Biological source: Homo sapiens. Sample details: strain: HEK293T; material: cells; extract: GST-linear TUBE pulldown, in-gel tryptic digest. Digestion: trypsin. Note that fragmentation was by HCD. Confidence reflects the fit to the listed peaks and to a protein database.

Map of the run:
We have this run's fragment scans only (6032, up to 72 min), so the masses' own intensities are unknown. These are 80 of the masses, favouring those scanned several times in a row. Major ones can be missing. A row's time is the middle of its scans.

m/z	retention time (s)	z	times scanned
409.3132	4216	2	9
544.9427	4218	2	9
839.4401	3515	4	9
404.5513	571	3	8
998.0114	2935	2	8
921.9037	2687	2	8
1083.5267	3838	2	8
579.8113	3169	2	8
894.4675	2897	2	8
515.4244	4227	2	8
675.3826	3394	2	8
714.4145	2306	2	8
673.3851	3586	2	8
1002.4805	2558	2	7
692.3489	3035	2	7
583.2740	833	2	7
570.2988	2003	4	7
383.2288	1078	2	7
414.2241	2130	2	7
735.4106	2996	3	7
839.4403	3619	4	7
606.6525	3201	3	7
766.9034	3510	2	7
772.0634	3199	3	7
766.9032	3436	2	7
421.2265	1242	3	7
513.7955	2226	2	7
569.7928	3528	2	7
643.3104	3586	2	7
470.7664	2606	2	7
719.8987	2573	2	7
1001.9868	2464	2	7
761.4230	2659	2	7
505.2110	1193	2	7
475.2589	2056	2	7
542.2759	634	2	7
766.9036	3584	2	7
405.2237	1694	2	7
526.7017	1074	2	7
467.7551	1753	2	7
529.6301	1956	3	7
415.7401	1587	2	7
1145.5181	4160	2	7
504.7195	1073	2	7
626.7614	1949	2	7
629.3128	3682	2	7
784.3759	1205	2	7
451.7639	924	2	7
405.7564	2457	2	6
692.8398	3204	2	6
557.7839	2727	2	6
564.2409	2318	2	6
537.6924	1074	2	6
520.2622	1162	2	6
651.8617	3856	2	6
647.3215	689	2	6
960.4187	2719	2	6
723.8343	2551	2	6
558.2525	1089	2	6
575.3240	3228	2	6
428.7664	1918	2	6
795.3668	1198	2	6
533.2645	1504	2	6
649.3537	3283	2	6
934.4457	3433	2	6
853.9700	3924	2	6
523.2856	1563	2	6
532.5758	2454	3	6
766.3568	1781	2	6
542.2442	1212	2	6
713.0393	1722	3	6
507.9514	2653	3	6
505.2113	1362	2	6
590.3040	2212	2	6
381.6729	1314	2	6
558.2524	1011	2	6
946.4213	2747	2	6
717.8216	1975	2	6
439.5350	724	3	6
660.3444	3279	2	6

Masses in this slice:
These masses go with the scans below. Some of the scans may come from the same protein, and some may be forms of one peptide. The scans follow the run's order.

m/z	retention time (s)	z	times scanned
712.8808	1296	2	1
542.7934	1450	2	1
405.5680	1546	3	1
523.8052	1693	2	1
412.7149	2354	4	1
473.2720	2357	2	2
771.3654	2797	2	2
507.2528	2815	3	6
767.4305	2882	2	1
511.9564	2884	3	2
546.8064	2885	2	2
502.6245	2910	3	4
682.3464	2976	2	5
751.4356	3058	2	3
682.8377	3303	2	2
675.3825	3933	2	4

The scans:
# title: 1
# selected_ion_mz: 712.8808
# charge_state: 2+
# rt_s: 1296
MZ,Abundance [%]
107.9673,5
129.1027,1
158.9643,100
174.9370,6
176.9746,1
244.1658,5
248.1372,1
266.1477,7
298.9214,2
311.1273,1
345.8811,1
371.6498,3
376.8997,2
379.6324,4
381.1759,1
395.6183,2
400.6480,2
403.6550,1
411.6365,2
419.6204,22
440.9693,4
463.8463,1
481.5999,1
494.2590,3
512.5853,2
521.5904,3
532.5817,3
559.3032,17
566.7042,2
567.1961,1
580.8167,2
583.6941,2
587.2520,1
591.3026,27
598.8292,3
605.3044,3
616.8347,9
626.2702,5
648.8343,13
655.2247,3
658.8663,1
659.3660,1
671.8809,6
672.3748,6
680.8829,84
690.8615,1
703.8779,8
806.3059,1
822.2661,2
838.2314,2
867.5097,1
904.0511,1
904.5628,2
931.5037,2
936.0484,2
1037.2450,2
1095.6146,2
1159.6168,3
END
Assigned peaks: -
ID: unassigned

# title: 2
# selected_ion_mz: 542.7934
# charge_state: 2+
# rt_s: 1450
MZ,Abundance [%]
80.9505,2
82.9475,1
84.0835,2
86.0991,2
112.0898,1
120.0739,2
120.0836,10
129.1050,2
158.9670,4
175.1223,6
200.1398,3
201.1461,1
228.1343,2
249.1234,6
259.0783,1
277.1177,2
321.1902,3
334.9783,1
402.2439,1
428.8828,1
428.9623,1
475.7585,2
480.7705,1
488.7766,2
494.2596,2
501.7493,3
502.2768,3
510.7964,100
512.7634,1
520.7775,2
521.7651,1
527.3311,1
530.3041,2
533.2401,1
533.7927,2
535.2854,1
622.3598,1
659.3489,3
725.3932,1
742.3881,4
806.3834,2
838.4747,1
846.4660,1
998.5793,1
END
Assigned peaks: -
ID: unknown

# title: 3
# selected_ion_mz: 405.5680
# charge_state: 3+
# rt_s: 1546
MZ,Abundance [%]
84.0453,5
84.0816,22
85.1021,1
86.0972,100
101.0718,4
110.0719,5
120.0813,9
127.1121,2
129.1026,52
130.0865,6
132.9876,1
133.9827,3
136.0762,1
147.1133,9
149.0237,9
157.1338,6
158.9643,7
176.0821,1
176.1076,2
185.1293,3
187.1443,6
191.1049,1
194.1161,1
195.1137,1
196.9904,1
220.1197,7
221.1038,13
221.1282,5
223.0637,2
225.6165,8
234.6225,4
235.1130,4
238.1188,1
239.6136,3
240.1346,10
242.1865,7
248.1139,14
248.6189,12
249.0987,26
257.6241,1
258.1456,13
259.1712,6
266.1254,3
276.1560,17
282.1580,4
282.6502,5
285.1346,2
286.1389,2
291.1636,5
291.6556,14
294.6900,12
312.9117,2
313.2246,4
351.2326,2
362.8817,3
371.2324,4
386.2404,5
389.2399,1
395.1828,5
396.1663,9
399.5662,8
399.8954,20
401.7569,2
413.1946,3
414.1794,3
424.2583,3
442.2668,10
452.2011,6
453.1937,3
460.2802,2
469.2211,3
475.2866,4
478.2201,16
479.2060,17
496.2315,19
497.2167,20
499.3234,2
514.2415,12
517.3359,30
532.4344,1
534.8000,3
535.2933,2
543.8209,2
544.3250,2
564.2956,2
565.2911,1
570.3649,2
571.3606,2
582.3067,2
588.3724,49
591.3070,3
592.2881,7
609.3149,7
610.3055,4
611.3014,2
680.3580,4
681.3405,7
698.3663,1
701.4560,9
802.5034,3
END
Assigned peaks: {"Imm-E-H2O": 84.05, "Imm-K-NH3": 84.08, "Imm-L/I": 86.10, "a1": 101.07, "Imm-H": 110.07, "Imm-F": 120.08, "y1-H2O": 129.10, "y1-NH3": 130.09, "y1": 147.11, "internal IA-CO": 157.13, "internal IA": 185.13, "y3-NH3^2": 194.12, "internal LK": 242.19, "b2-H2O": 248.11, "b4-H2O^2": 248.62, "b2-NH3": 249.10, "b4^2": 257.62, "y2-H2O": 258.15, "y4^2": 259.17, "b2": 266.13, "y2": 276.16, "internal HF": 285.13, "y5^2": 294.69, "internal ALK": 313.22, "y6^2": 351.23, "y9^3": 362.88, "internal LKE": 371.23, "y3-H2O": 386.24, "b3-H2O": 395.18, "b3-NH3": 396.17, "precursor-H2O^3": 399.57, "precursor-NH3^3": 399.90, "y7^2": 401.76, "b3": 413.19, "internal ALKE": 442.27, "y8^2": 475.29, "b4-H2O": 496.23, "b4-NH3": 497.22, "y4-H2O": 499.32, "b4": 514.24, "y4": 517.34, "b9^2": 534.80, "y9^2": 543.82, "y9^2 isotope": 544.33, "y5-H2O": 570.36, "y5": 588.37, "b5-H2O": 609.31, "b5-NH3": 610.31, "b6-H2O": 680.36, "b6-NH3": 681.34, "b6": 698.37, "y6": 701.46, "y7": 802.50}
ID: QHFTIALKEK (near certain)
From: E3 ubiquitin-protein ligase RNF31 (RNF31, Q96EP0)

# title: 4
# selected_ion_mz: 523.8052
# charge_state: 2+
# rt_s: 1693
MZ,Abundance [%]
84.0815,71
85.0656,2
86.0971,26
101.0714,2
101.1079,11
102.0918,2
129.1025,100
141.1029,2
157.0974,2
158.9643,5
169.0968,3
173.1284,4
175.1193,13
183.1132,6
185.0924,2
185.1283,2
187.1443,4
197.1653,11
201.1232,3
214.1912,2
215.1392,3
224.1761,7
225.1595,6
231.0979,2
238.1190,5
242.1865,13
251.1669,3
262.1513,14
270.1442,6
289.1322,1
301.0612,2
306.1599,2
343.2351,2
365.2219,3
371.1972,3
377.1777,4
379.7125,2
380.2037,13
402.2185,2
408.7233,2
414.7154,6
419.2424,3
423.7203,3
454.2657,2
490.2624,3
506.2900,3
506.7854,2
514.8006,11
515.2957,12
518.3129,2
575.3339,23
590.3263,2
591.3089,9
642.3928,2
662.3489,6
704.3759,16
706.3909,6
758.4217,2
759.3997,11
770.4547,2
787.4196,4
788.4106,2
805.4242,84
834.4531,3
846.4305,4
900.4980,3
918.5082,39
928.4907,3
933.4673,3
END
Assigned peaks: {"Imm-K-NH3": 84.08, "Imm-L/I": 86.10, "a1": 101.11, "internal GV-CO": 129.10, "internal GV": 157.10, "y1": 175.12, "internal LT-CO": 187.14, "a2": 214.19, "internal LT": 215.14, "b2-H2O": 224.18, "b2-NH3": 225.16, "internal TE": 231.10, "b2": 242.19, "y2-NH3": 289.13, "y2": 306.16, "b3": 343.24, "y3-NH3": 402.22, "y3": 419.24, "b4-H2O": 454.27, "precursor-H2O^2": 514.80, "precursor-NH3^2": 515.30, "y4": 518.31, "y5": 575.33, "y6": 704.38, "y7-H2O": 787.42, "y7": 805.42, "y8-H2O": 900.50, "y8": 918.51}
ID: KLTEGVLMR (near certain)
From: E3 ubiquitin-protein ligase RNF31 (RNF31, Q96EP0)

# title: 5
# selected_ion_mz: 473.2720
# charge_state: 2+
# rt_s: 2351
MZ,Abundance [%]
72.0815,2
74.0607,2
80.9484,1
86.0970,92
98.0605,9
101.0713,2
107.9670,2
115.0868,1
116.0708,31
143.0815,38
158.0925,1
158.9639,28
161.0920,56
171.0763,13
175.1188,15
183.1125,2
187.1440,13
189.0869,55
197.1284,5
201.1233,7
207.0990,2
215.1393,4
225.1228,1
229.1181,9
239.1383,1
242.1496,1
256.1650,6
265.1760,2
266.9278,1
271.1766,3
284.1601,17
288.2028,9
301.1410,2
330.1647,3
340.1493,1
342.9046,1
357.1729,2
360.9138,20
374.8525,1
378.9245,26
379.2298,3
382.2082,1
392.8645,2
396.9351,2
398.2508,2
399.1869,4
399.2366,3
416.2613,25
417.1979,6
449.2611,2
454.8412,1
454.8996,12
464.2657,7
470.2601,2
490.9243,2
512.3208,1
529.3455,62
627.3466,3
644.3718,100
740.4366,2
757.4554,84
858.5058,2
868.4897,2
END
Assigned peaks: {"Imm-T": 74.06, "Imm-L/I": 86.10, "Imm-Q": 101.07, "y1-NH3": 158.09, "a2": 161.09, "b2-H2O": 171.08, "y1": 175.12, "internal TL-CO": 187.14, "b2": 189.09, "internal TL-H2O": 197.13, "internal LD-CO": 201.12, "internal TL": 215.14, "internal LD": 229.12, "internal IQ": 242.15, "y4^2": 265.18, "y2-NH3": 271.18, "b3-H2O": 284.16, "y2": 288.20, "internal TLD": 330.16, "y6^2": 379.23, "y3-H2O": 398.25, "b4-H2O": 399.19, "y3-NH3": 399.24, "y3": 416.26, "b4": 417.20, "precursor-H2O^2": 464.27, "internal LDIQ": 470.26, "y4-NH3": 512.32, "y4": 529.35, "y5-NH3": 627.35, "y5": 644.37, "y6-NH3": 740.44, "y6": 757.46, "y7": 858.51}
ID: STLDIQLR (near certain)
From: E3 ubiquitin-protein ligase RNF31 (RNF31, Q96EP0)

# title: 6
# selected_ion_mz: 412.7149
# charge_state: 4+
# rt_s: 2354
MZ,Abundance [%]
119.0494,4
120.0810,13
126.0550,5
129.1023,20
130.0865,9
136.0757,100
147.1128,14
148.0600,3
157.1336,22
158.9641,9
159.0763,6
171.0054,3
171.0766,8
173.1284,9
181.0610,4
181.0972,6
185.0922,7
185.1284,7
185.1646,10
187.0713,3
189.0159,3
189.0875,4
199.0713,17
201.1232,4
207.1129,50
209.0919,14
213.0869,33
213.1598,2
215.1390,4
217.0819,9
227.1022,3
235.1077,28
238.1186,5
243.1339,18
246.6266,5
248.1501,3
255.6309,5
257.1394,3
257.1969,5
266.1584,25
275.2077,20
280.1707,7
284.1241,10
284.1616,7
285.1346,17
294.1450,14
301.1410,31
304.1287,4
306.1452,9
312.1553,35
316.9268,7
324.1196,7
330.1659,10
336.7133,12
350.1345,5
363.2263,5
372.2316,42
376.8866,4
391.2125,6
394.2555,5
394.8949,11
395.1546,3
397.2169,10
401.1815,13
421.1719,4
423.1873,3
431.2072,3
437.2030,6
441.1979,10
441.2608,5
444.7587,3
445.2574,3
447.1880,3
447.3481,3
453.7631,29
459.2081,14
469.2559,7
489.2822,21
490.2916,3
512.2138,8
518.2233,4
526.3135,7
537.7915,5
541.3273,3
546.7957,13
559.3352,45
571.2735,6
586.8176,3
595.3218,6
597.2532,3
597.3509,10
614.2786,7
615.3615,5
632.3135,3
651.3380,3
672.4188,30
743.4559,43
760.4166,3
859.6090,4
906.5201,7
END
Assigned peaks: {"Imm-F": 120.08, "y1-H2O": 129.10, "y1-NH3": 130.09, "Imm-Y": 136.08, "y1": 147.11, "internal AL-CO": 157.13, "internal DA-CO": 159.08, "internal SL-CO": 173.13, "internal PD-CO": 185.09, "internal AL": 185.13, "internal DA": 187.07, "a2": 189.09, "b2-H2O": 199.07, "internal SL": 201.12, "internal AY-CO": 207.11, "internal EP-H2O": 209.09, "internal PD": 213.09, "internal LE-CO": 215.14, "b2": 217.08, "internal EP": 227.10, "internal AY": 235.11, "internal LE": 243.13, "internal FH-CO": 257.14, "y2-H2O": 257.20, "y2": 275.21, "y4^2": 280.17, "internal PDA": 284.12, "internal FH": 285.13, "internal AYA": 306.15, "b3-H2O": 312.16, "b3": 330.17, "y5^2": 336.71, "internal DAY": 350.13, "y6^2": 372.23, "y3-H2O": 394.26, "y10^3": 397.22, "internal DAYA": 421.17, "b4-H2O": 441.20, "internal PDAY": 447.19, "y7^2": 453.76, "b4": 459.21, "internal ALFH": 469.26, "y8^2": 489.28, "internal PDAYA": 518.22, "internal LFHK": 526.31, "y9-H2O^2": 537.79, "y4-H2O": 541.33, "y9^2": 546.80, "y4": 559.34, "y10^2": 595.32, "y5": 672.42, "y6": 743.46, "y7": 906.52}
ID: ESLEPDAYALFHKK (near certain)
From: E3 ubiquitin-protein ligase RNF31 (RNF31, Q96EP0)

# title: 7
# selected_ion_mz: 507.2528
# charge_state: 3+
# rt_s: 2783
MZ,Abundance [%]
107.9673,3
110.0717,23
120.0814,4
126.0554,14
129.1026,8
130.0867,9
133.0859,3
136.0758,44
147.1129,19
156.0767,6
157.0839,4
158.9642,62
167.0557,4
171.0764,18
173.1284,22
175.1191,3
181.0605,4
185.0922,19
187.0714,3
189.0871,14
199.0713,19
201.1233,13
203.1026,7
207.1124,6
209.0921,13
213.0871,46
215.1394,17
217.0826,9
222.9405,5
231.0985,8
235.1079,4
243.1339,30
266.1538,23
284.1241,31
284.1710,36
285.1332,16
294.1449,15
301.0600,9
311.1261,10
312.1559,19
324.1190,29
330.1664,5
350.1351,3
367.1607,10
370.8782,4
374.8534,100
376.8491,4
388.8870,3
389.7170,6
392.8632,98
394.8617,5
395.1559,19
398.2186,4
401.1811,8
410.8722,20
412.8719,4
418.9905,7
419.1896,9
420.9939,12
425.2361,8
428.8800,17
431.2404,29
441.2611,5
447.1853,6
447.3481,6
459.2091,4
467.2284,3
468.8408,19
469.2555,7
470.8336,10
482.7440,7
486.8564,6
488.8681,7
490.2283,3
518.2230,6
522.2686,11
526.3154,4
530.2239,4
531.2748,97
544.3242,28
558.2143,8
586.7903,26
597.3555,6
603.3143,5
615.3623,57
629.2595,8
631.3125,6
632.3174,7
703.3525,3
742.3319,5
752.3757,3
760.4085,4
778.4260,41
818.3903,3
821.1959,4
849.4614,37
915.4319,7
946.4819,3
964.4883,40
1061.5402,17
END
Relative to scan 6, the neutral mass is about 128.09 Da lighter. Shared peaks include that scan's b2, b3, b4 and y1. Moved by the same mass, divided by the ion's charge: that scan's y4 to 431.24 (y3 here), y5 to 544.32 (y4 here), y6 to 615.36 (y5 here), y7 to 778.43 (y6 here), y7^2 to 389.72 (y6^2 here).
Assigned peaks: {"Imm-H": 110.07, "Imm-F": 120.08, "y1-H2O": 129.10, "y1-NH3": 130.09, "Imm-Y": 136.08, "y1": 147.11, "a2": 189.09, "b2-H2O": 199.07, "b2": 217.08, "internal PDA": 284.12, "y2": 284.17, "b3-H2O": 312.16, "b3": 330.17, "internal DAY": 350.14, "y6^2": 389.72, "internal LFH": 398.22, "y7^2": 425.24, "y3": 431.24, "internal PDAY": 447.19, "b4": 459.21, "internal ALFH": 469.26, "y8^2": 482.74, "internal PDAYA": 518.22, "y9-H2O^2": 522.27, "y4-H2O": 526.32, "y9^2": 531.27, "y4": 544.32, "y10-H2O^2": 586.79, "y5": 615.36, "internal PDAYAL": 631.31, "b7": 742.33, "y6": 778.43, "y7": 849.46, "y8-H2O": 946.48, "y8": 964.49, "y9": 1061.54}
ID: ESLEPDAYALFHK (near certain)
From: E3 ubiquitin-protein ligase RNF31 (RNF31, Q96EP0)

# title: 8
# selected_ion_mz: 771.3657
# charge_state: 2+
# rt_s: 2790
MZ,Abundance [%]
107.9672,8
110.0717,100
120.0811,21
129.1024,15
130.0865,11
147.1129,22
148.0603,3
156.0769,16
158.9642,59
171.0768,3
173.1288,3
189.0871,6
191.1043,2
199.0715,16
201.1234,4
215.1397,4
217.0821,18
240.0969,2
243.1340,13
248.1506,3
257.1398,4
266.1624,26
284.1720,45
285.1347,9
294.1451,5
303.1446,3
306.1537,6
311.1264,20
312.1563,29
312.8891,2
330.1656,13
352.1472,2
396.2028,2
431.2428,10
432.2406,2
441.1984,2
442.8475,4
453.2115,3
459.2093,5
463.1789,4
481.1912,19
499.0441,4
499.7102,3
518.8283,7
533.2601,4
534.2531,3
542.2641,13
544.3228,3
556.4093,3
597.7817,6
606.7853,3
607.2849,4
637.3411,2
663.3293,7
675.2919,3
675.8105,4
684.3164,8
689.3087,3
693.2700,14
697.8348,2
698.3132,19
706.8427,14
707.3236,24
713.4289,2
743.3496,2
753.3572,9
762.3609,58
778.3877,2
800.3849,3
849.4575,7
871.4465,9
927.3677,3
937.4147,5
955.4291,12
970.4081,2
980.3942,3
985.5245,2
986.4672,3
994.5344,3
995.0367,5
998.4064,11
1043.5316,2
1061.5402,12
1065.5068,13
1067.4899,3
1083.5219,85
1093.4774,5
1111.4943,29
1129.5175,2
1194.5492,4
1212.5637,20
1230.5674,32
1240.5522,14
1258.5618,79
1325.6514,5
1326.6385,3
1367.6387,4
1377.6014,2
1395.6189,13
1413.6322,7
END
Compared with scan 7, the neutral mass is about 21.98 Da heavier. The peaks in common include that scan's b2, b3, b4, y1, y2, y3, y4 and y7. Shifted by that mass, divided by the ion's charge: scan 7's y8 to 986.47, y9 to 1083.52, y9^2 to 542.26.
Assigned peaks: {"Imm-H": 110.07, "Imm-F": 120.08, "y1-H2O": 129.10, "y1-NH3": 130.09, "y1": 147.11, "internal SL-CO": 173.13, "a2": 189.09, "b2-H2O": 199.07, "internal SL": 201.12, "internal LE-CO": 215.14, "b2": 217.08, "internal LE": 243.13, "internal FH-CO": 257.14, "y2-H2O": 266.16, "y2": 284.17, "internal FH": 285.13, "b3-H2O": 312.16, "b3": 330.17, "y3": 431.24, "b4-H2O": 441.20, "b4": 459.21, "y9-H2O^2": 533.26, "y9^2": 542.26, "y4": 544.32, "y10-H2O^2": 597.78, "y10^2": 606.79, "y10^2 isotope": 607.28, "y11^2": 663.33, "b12-H2O^2": 689.31, "b6": 693.27, "y12-H2O^2": 697.83, "b12^2": 698.31, "y12^2": 706.84, "precursor-H2O^2": 762.36, "y7": 849.46, "b8": 927.37, "a9": 970.41, "b9-H2O": 980.39, "y8": 986.47, "b9": 998.41, "y9-H2O": 1065.51, "y9": 1083.52, "b10-H2O": 1093.48, "b10": 1111.49, "y10-H2O": 1194.55, "y10": 1212.56, "a11": 1230.57, "b11-H2O": 1240.55, "b11": 1258.56, "y11": 1325.65, "b12-H2O": 1377.60, "b12": 1395.62}
ID: ESLEPDAYALFHK with a sodium ion in place of a proton (+21.982 Da); the site is not settled (very likely)
From: E3 ubiquitin-protein ligase RNF31 (RNF31, Q96EP0)

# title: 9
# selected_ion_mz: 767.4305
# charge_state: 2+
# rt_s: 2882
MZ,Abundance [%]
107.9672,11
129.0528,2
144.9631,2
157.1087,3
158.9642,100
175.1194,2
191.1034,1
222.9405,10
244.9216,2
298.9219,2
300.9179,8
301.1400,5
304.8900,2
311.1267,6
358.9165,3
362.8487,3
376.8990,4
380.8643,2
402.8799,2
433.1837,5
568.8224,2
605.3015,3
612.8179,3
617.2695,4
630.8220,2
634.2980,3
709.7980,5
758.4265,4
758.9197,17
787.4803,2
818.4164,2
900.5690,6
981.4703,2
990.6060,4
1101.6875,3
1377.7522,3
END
Assigned peaks: {"y1-H2O": 157.11, "y1": 175.12, "y3-NH3": 433.18, "y5-NH3": 617.27, "y5": 634.30, "precursor-H2O^2": 758.43, "precursor-NH3^2": 758.92, "b7": 787.48, "y7": 818.42, "b8": 900.57, "y8": 981.47, "y12": 1377.75}
ID: RLLAVYALPSW(+31.99)GR (likely)
From: E3 ubiquitin-protein ligase RNF31 (RNF31, Q96EP0), if the peptide is right

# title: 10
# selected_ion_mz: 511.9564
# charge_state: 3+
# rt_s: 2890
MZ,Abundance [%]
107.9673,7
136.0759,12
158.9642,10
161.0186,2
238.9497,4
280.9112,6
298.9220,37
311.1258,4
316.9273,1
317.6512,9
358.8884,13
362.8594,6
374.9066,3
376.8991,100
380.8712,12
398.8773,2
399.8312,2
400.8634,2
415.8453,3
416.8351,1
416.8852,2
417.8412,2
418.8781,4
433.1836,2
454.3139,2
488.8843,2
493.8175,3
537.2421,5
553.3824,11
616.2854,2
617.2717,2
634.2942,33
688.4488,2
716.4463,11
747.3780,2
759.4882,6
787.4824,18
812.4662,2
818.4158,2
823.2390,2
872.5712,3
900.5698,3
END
Assigned peaks: {"Imm-Y": 136.08, "y5^2": 317.65, "y3-NH3": 433.18, "b4": 454.31, "y4": 537.24, "b5": 553.38, "y5-H2O": 616.29, "y5-NH3": 617.27, "y5": 634.29, "a6": 688.45, "b6": 716.45, "y6": 747.38, "a7": 759.49, "b7": 787.48, "y7": 818.42, "a8": 872.57, "b8": 900.57}
ID: RLLAVYALPSW(+31.99)GR (very likely)
From: E3 ubiquitin-protein ligase RNF31 (RNF31, Q96EP0)

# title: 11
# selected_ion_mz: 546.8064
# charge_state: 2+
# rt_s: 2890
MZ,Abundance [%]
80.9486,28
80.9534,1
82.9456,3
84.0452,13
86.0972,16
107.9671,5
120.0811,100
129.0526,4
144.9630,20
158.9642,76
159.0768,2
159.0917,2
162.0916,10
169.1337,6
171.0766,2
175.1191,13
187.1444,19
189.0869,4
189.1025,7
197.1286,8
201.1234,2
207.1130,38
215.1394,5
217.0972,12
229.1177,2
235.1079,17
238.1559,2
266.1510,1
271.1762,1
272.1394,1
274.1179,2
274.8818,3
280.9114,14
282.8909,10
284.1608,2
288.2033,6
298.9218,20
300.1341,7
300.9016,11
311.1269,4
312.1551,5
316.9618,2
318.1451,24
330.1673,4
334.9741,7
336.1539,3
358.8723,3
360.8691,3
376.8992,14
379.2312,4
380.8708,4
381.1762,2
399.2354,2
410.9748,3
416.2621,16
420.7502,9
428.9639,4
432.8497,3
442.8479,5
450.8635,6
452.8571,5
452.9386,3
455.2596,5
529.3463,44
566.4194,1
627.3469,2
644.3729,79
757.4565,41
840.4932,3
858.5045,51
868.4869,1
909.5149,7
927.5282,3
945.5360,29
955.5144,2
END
Relative to scan 5, the neutral mass is about 147.07 Da heavier. The peaks in common include that scan's y1, y2, y3, y4, y5, y6, y6^2 and y7. Moved by the same mass: scan 5's b2 to 336.15 (b3 here).
Assigned peaks: {"Imm-Q-NH3": 84.05, "Imm-L/I": 86.10, "Imm-F": 120.08, "internal ST-H2O": 171.08, "y1": 175.12, "internal TL-CO": 187.14, "internal ST": 189.09, "internal TL-H2O": 197.13, "internal LD-CO": 201.12, "a2": 207.11, "internal TL": 215.14, "b2-H2O": 217.10, "internal LD": 229.12, "b2": 235.11, "y2-NH3": 271.18, "y2": 288.20, "internal TLD-H2O": 312.16, "b3-H2O": 318.15, "internal TLD": 330.17, "b3": 336.15, "y6^2": 379.23, "y3-NH3": 399.24, "y3": 416.26, "y7-H2O^2": 420.75, "y4": 529.35, "y5-NH3": 627.35, "y5": 644.37, "y6": 757.46, "y7-H2O": 840.49, "y7": 858.50, "y8-H2O": 927.53, "y8": 945.54}
ID: FSTLDIQLR (near certain)
From: E3 ubiquitin-protein ligase RNF31 (RNF31, Q96EP0)

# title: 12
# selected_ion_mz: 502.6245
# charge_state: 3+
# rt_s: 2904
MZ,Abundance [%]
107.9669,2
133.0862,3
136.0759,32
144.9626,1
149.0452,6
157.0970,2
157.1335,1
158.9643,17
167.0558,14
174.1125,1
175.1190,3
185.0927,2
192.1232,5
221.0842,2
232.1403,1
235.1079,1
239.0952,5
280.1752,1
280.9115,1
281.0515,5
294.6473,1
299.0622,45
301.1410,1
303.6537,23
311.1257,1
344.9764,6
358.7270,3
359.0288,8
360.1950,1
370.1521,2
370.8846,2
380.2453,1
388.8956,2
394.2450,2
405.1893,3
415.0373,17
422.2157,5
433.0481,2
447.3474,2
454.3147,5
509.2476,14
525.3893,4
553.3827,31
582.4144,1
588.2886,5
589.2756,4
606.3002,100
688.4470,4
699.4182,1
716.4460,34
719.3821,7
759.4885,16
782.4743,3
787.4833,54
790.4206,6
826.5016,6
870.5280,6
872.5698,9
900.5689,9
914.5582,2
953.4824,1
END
Relative to scan 10, this peptide measures about 28.00 Da lighter. Shared peaks include scan 10's b4, b5, b6, b7 and b8. Moved by the same mass, divided by the ion's charge: scan 10's y4 to 509.25, y5 to 606.30, y5^2 to 303.65, y6 to 719.38, y7 to 790.42.
Assigned peaks: {"Imm-Y": 136.08, "internal PS-CO": 157.10, "y1": 175.12, "internal PS": 185.09, "y2": 232.14, "internal YA": 235.11, "y5-H2O^2": 294.65, "y5^2": 303.65, "b6^2": 358.73, "y6^2": 360.20, "b7^2": 394.25, "y3-NH3": 405.19, "y3": 422.22, "b4": 454.31, "y4": 509.25, "a5": 525.39, "b5": 553.38, "y5-H2O": 588.29, "y5-NH3": 589.28, "y5": 606.30, "a6": 688.45, "b6-NH3": 699.42, "b6": 716.45, "y6": 719.38, "a7": 759.49, "b7": 787.48, "y7": 790.42, "a8": 872.57, "b8": 900.57, "y8": 953.48}
ID: RLLAVYALPSW(+3.99)GR (very likely)
From: E3 ubiquitin-protein ligase RNF31 (RNF31, Q96EP0)

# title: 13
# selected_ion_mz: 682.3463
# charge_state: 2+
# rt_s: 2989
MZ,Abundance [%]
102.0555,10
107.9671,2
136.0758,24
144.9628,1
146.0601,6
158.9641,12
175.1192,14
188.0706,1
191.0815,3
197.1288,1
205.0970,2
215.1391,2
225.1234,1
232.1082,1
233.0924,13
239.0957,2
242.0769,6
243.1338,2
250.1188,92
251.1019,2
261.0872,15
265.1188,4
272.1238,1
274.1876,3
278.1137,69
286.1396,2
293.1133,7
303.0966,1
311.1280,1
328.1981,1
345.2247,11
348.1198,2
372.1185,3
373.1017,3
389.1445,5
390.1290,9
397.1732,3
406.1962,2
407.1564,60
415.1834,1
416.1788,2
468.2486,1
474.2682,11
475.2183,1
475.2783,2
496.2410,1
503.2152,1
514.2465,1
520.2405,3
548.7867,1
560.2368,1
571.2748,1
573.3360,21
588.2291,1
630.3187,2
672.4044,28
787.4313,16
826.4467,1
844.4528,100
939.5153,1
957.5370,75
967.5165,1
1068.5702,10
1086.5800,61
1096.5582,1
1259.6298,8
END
Assigned peaks: {"Imm-E": 102.06, "Imm-Y": 136.08, "y1": 175.12, "internal EL-CO": 215.14, "internal EL-H2O": 225.12, "internal EL": 243.13, "a2": 250.12, "b2-NH3": 261.09, "internal YE-CO": 265.12, "internal GDV": 272.12, "y2": 274.19, "b2": 278.11, "internal LGD": 286.14, "internal YE": 293.11, "y3-NH3": 328.20, "y3": 345.22, "b3-H2O": 389.14, "b3-NH3": 390.13, "internal YEL": 406.20, "b3": 407.16, "internal ELGD": 415.18, "y4": 474.27, "b4-NH3": 503.22, "b4": 520.24, "b5-NH3": 560.24, "y5": 573.34, "y6": 672.40, "y7": 787.43, "y8-H2O": 826.45, "y8": 844.45, "y9": 957.54, "y10-H2O": 1068.57, "y10": 1086.58}
ID: NYELGDVVEAVR (near certain)
From: E3 ubiquitin-protein ligase RNF31 (RNF31, Q96EP0)

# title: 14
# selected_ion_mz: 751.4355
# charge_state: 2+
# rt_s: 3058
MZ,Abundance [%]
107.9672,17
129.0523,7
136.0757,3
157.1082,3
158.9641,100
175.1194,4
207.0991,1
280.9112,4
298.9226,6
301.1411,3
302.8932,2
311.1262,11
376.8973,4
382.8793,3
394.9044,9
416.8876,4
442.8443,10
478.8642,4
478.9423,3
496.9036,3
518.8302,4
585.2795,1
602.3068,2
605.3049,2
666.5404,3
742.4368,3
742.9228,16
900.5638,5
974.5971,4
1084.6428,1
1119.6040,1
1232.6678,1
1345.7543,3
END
Relative to scan 12, this peptide measures about 4.00 Da lighter. The peaks in common include that scan's b8 and y1. Moved by the same mass: scan 12's y5 to 602.31.
Assigned peaks: {"Imm-Y": 136.08, "y1-H2O": 157.11, "y1": 175.12, "y5-NH3": 585.28, "y5": 602.31, "precursor-H2O^2": 742.44, "precursor-NH3^2": 742.92, "b8": 900.56, "b10": 1084.64, "y10": 1119.60, "y11": 1232.67, "y12": 1345.75}
ID: RLLAVYALPSWGR (near certain)
From: E3 ubiquitin-protein ligase RNF31 (RNF31, Q96EP0)

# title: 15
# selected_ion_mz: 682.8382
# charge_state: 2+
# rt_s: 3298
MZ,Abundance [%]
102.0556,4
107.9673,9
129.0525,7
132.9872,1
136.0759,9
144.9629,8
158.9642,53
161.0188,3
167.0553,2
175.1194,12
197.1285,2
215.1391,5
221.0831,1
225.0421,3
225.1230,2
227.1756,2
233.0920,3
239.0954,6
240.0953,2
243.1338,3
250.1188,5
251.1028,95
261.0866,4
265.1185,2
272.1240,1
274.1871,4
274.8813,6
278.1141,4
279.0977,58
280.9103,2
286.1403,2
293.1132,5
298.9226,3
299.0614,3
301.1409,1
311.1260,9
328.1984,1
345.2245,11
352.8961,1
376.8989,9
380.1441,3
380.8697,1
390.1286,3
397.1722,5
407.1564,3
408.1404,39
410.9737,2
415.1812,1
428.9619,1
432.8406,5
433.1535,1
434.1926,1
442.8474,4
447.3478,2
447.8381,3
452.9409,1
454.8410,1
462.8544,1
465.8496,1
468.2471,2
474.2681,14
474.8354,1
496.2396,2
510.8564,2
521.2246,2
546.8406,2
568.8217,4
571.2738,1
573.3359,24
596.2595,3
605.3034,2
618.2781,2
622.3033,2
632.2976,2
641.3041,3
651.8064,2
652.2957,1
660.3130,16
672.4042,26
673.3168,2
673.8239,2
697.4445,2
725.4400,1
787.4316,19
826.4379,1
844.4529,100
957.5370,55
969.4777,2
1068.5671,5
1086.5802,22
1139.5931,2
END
Against scan 13, this peptide measures about 0.98 Da heavier. Shared peaks include scan 13's y3, y4, y5, y6, y7, y8, y9 and y10. Shifted by that mass: scan 13's b2 to 279.10, b3 to 408.14, b4 to 521.22.
Assigned peaks: {"Imm-E": 102.06, "Imm-Y": 136.08, "y1": 175.12, "internal EL-CO": 215.14, "internal EL-H2O": 225.12, "internal EL": 243.13, "a2": 251.10, "b2-H2O": 261.09, "internal YE-CO": 265.12, "internal GDV": 272.12, "y2": 274.19, "b2": 279.10, "internal LGD": 286.14, "internal YE": 293.11, "y3-NH3": 328.20, "y3": 345.22, "a3": 380.14, "b3-H2O": 390.13, "b3": 408.14, "internal ELGD": 415.18, "y4": 474.27, "b4": 521.22, "y5": 573.34, "y6": 672.40, "y7": 787.43, "y8-H2O": 826.44, "y8": 844.45, "y9": 957.54, "y10-H2O": 1068.57, "y10": 1086.58}
ID: N(+0.98)YELGDVVEAVR (near certain)
From: E3 ubiquitin-protein ligase RNF31 (RNF31, Q96EP0)

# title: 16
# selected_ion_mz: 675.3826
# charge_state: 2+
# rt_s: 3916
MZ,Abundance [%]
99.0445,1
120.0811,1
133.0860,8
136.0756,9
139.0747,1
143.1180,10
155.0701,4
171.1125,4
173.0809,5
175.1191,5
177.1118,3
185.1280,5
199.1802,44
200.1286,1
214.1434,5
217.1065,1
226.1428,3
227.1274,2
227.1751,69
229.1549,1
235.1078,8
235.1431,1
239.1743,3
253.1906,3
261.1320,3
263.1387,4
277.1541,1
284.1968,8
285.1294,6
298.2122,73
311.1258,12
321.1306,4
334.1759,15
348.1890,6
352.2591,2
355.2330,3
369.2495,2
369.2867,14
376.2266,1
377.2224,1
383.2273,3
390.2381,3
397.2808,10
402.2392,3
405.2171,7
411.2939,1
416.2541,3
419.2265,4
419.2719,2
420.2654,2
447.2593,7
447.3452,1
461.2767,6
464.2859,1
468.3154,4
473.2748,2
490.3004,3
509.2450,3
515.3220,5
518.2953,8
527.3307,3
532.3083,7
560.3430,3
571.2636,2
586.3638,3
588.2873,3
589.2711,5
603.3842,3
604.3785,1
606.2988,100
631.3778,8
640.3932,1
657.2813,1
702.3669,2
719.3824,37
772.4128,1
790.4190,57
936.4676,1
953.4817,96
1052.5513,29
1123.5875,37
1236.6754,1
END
Against scan 12, the neutral mass is about 156.10 Da lighter. Recurring here: that scan's y1, y4, y5, y6, y7 and y8. Shifted by that mass: that scan's b4 to 298.21 (b3 here), b5 to 397.28 (b4 here), b6 to 560.34 (b5 here), b7 to 631.38 (b6 here).
Assigned peaks: {"Imm-Y": 136.08, "internal AV-CO": 143.12, "internal AV": 171.11, "y1": 175.12, "internal LA": 185.13, "a2": 199.18, "b2": 227.18, "internal YA": 235.11, "internal VY-CO": 235.14, "internal VY": 263.14, "internal LAV": 284.20, "b3": 298.21, "internal AVY": 334.18, "internal YAL": 348.19, "a4": 369.29, "b4": 397.28, "internal LAVY": 447.26, "y4": 509.25, "b5": 560.34, "y5-H2O": 588.29, "y5-NH3": 589.27, "a6": 603.38, "y5": 606.30, "b6": 631.38, "y6": 719.38, "y7-H2O": 772.41, "y7": 790.42, "y8": 953.48, "y9": 1052.55, "y10": 1123.59, "y11": 1236.68}
ID: LLAVYALPSW(+3.99)GR (very likely)
From: E3 ubiquitin-protein ligase RNF31 (RNF31, Q96EP0)

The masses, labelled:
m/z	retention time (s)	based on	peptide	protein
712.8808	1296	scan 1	unassigned	-
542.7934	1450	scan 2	unassigned	-
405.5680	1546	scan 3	QHFTIALKEK	RNF31
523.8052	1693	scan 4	KLTEGVLMR	RNF31
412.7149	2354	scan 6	ESLEPDAYALFHKK	RNF31
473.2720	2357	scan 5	STLDIQLR	RNF31
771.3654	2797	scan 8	ESLEPDAYALFHK with a sodium ion in place of a proton (+21.982 Da) (unlocalised)	RNF31
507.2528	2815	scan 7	ESLEPDAYALFHK	RNF31
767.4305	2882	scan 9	RLLAVYALPSW(+31.99)GR (uncertain)	RNF31, if the peptide is right
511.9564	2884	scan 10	RLLAVYALPSW(+31.99)GR	RNF31
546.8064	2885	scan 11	FSTLDIQLR	RNF31
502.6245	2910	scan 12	RLLAVYALPSW(+3.99)GR	RNF31
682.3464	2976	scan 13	NYELGDVVEAVR	RNF31
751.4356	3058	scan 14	RLLAVYALPSWGR	RNF31
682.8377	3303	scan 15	N(+0.98)YELGDVVEAVR	RNF31
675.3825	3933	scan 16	LLAVYALPSW(+3.99)GR	RNF31

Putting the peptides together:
- Scans 3, 4, 5, 6, 7, 8, 10, 11, 12, 13, 14, 15 and 16: 9 peptides of E3 ubiquitin-protein ligase RNF31 (RNF31, Q96EP0). These scans cover residues 646-658, 672-683, 728-737 and 762-792 of its 1072 residues. Scan 9 may belong here too.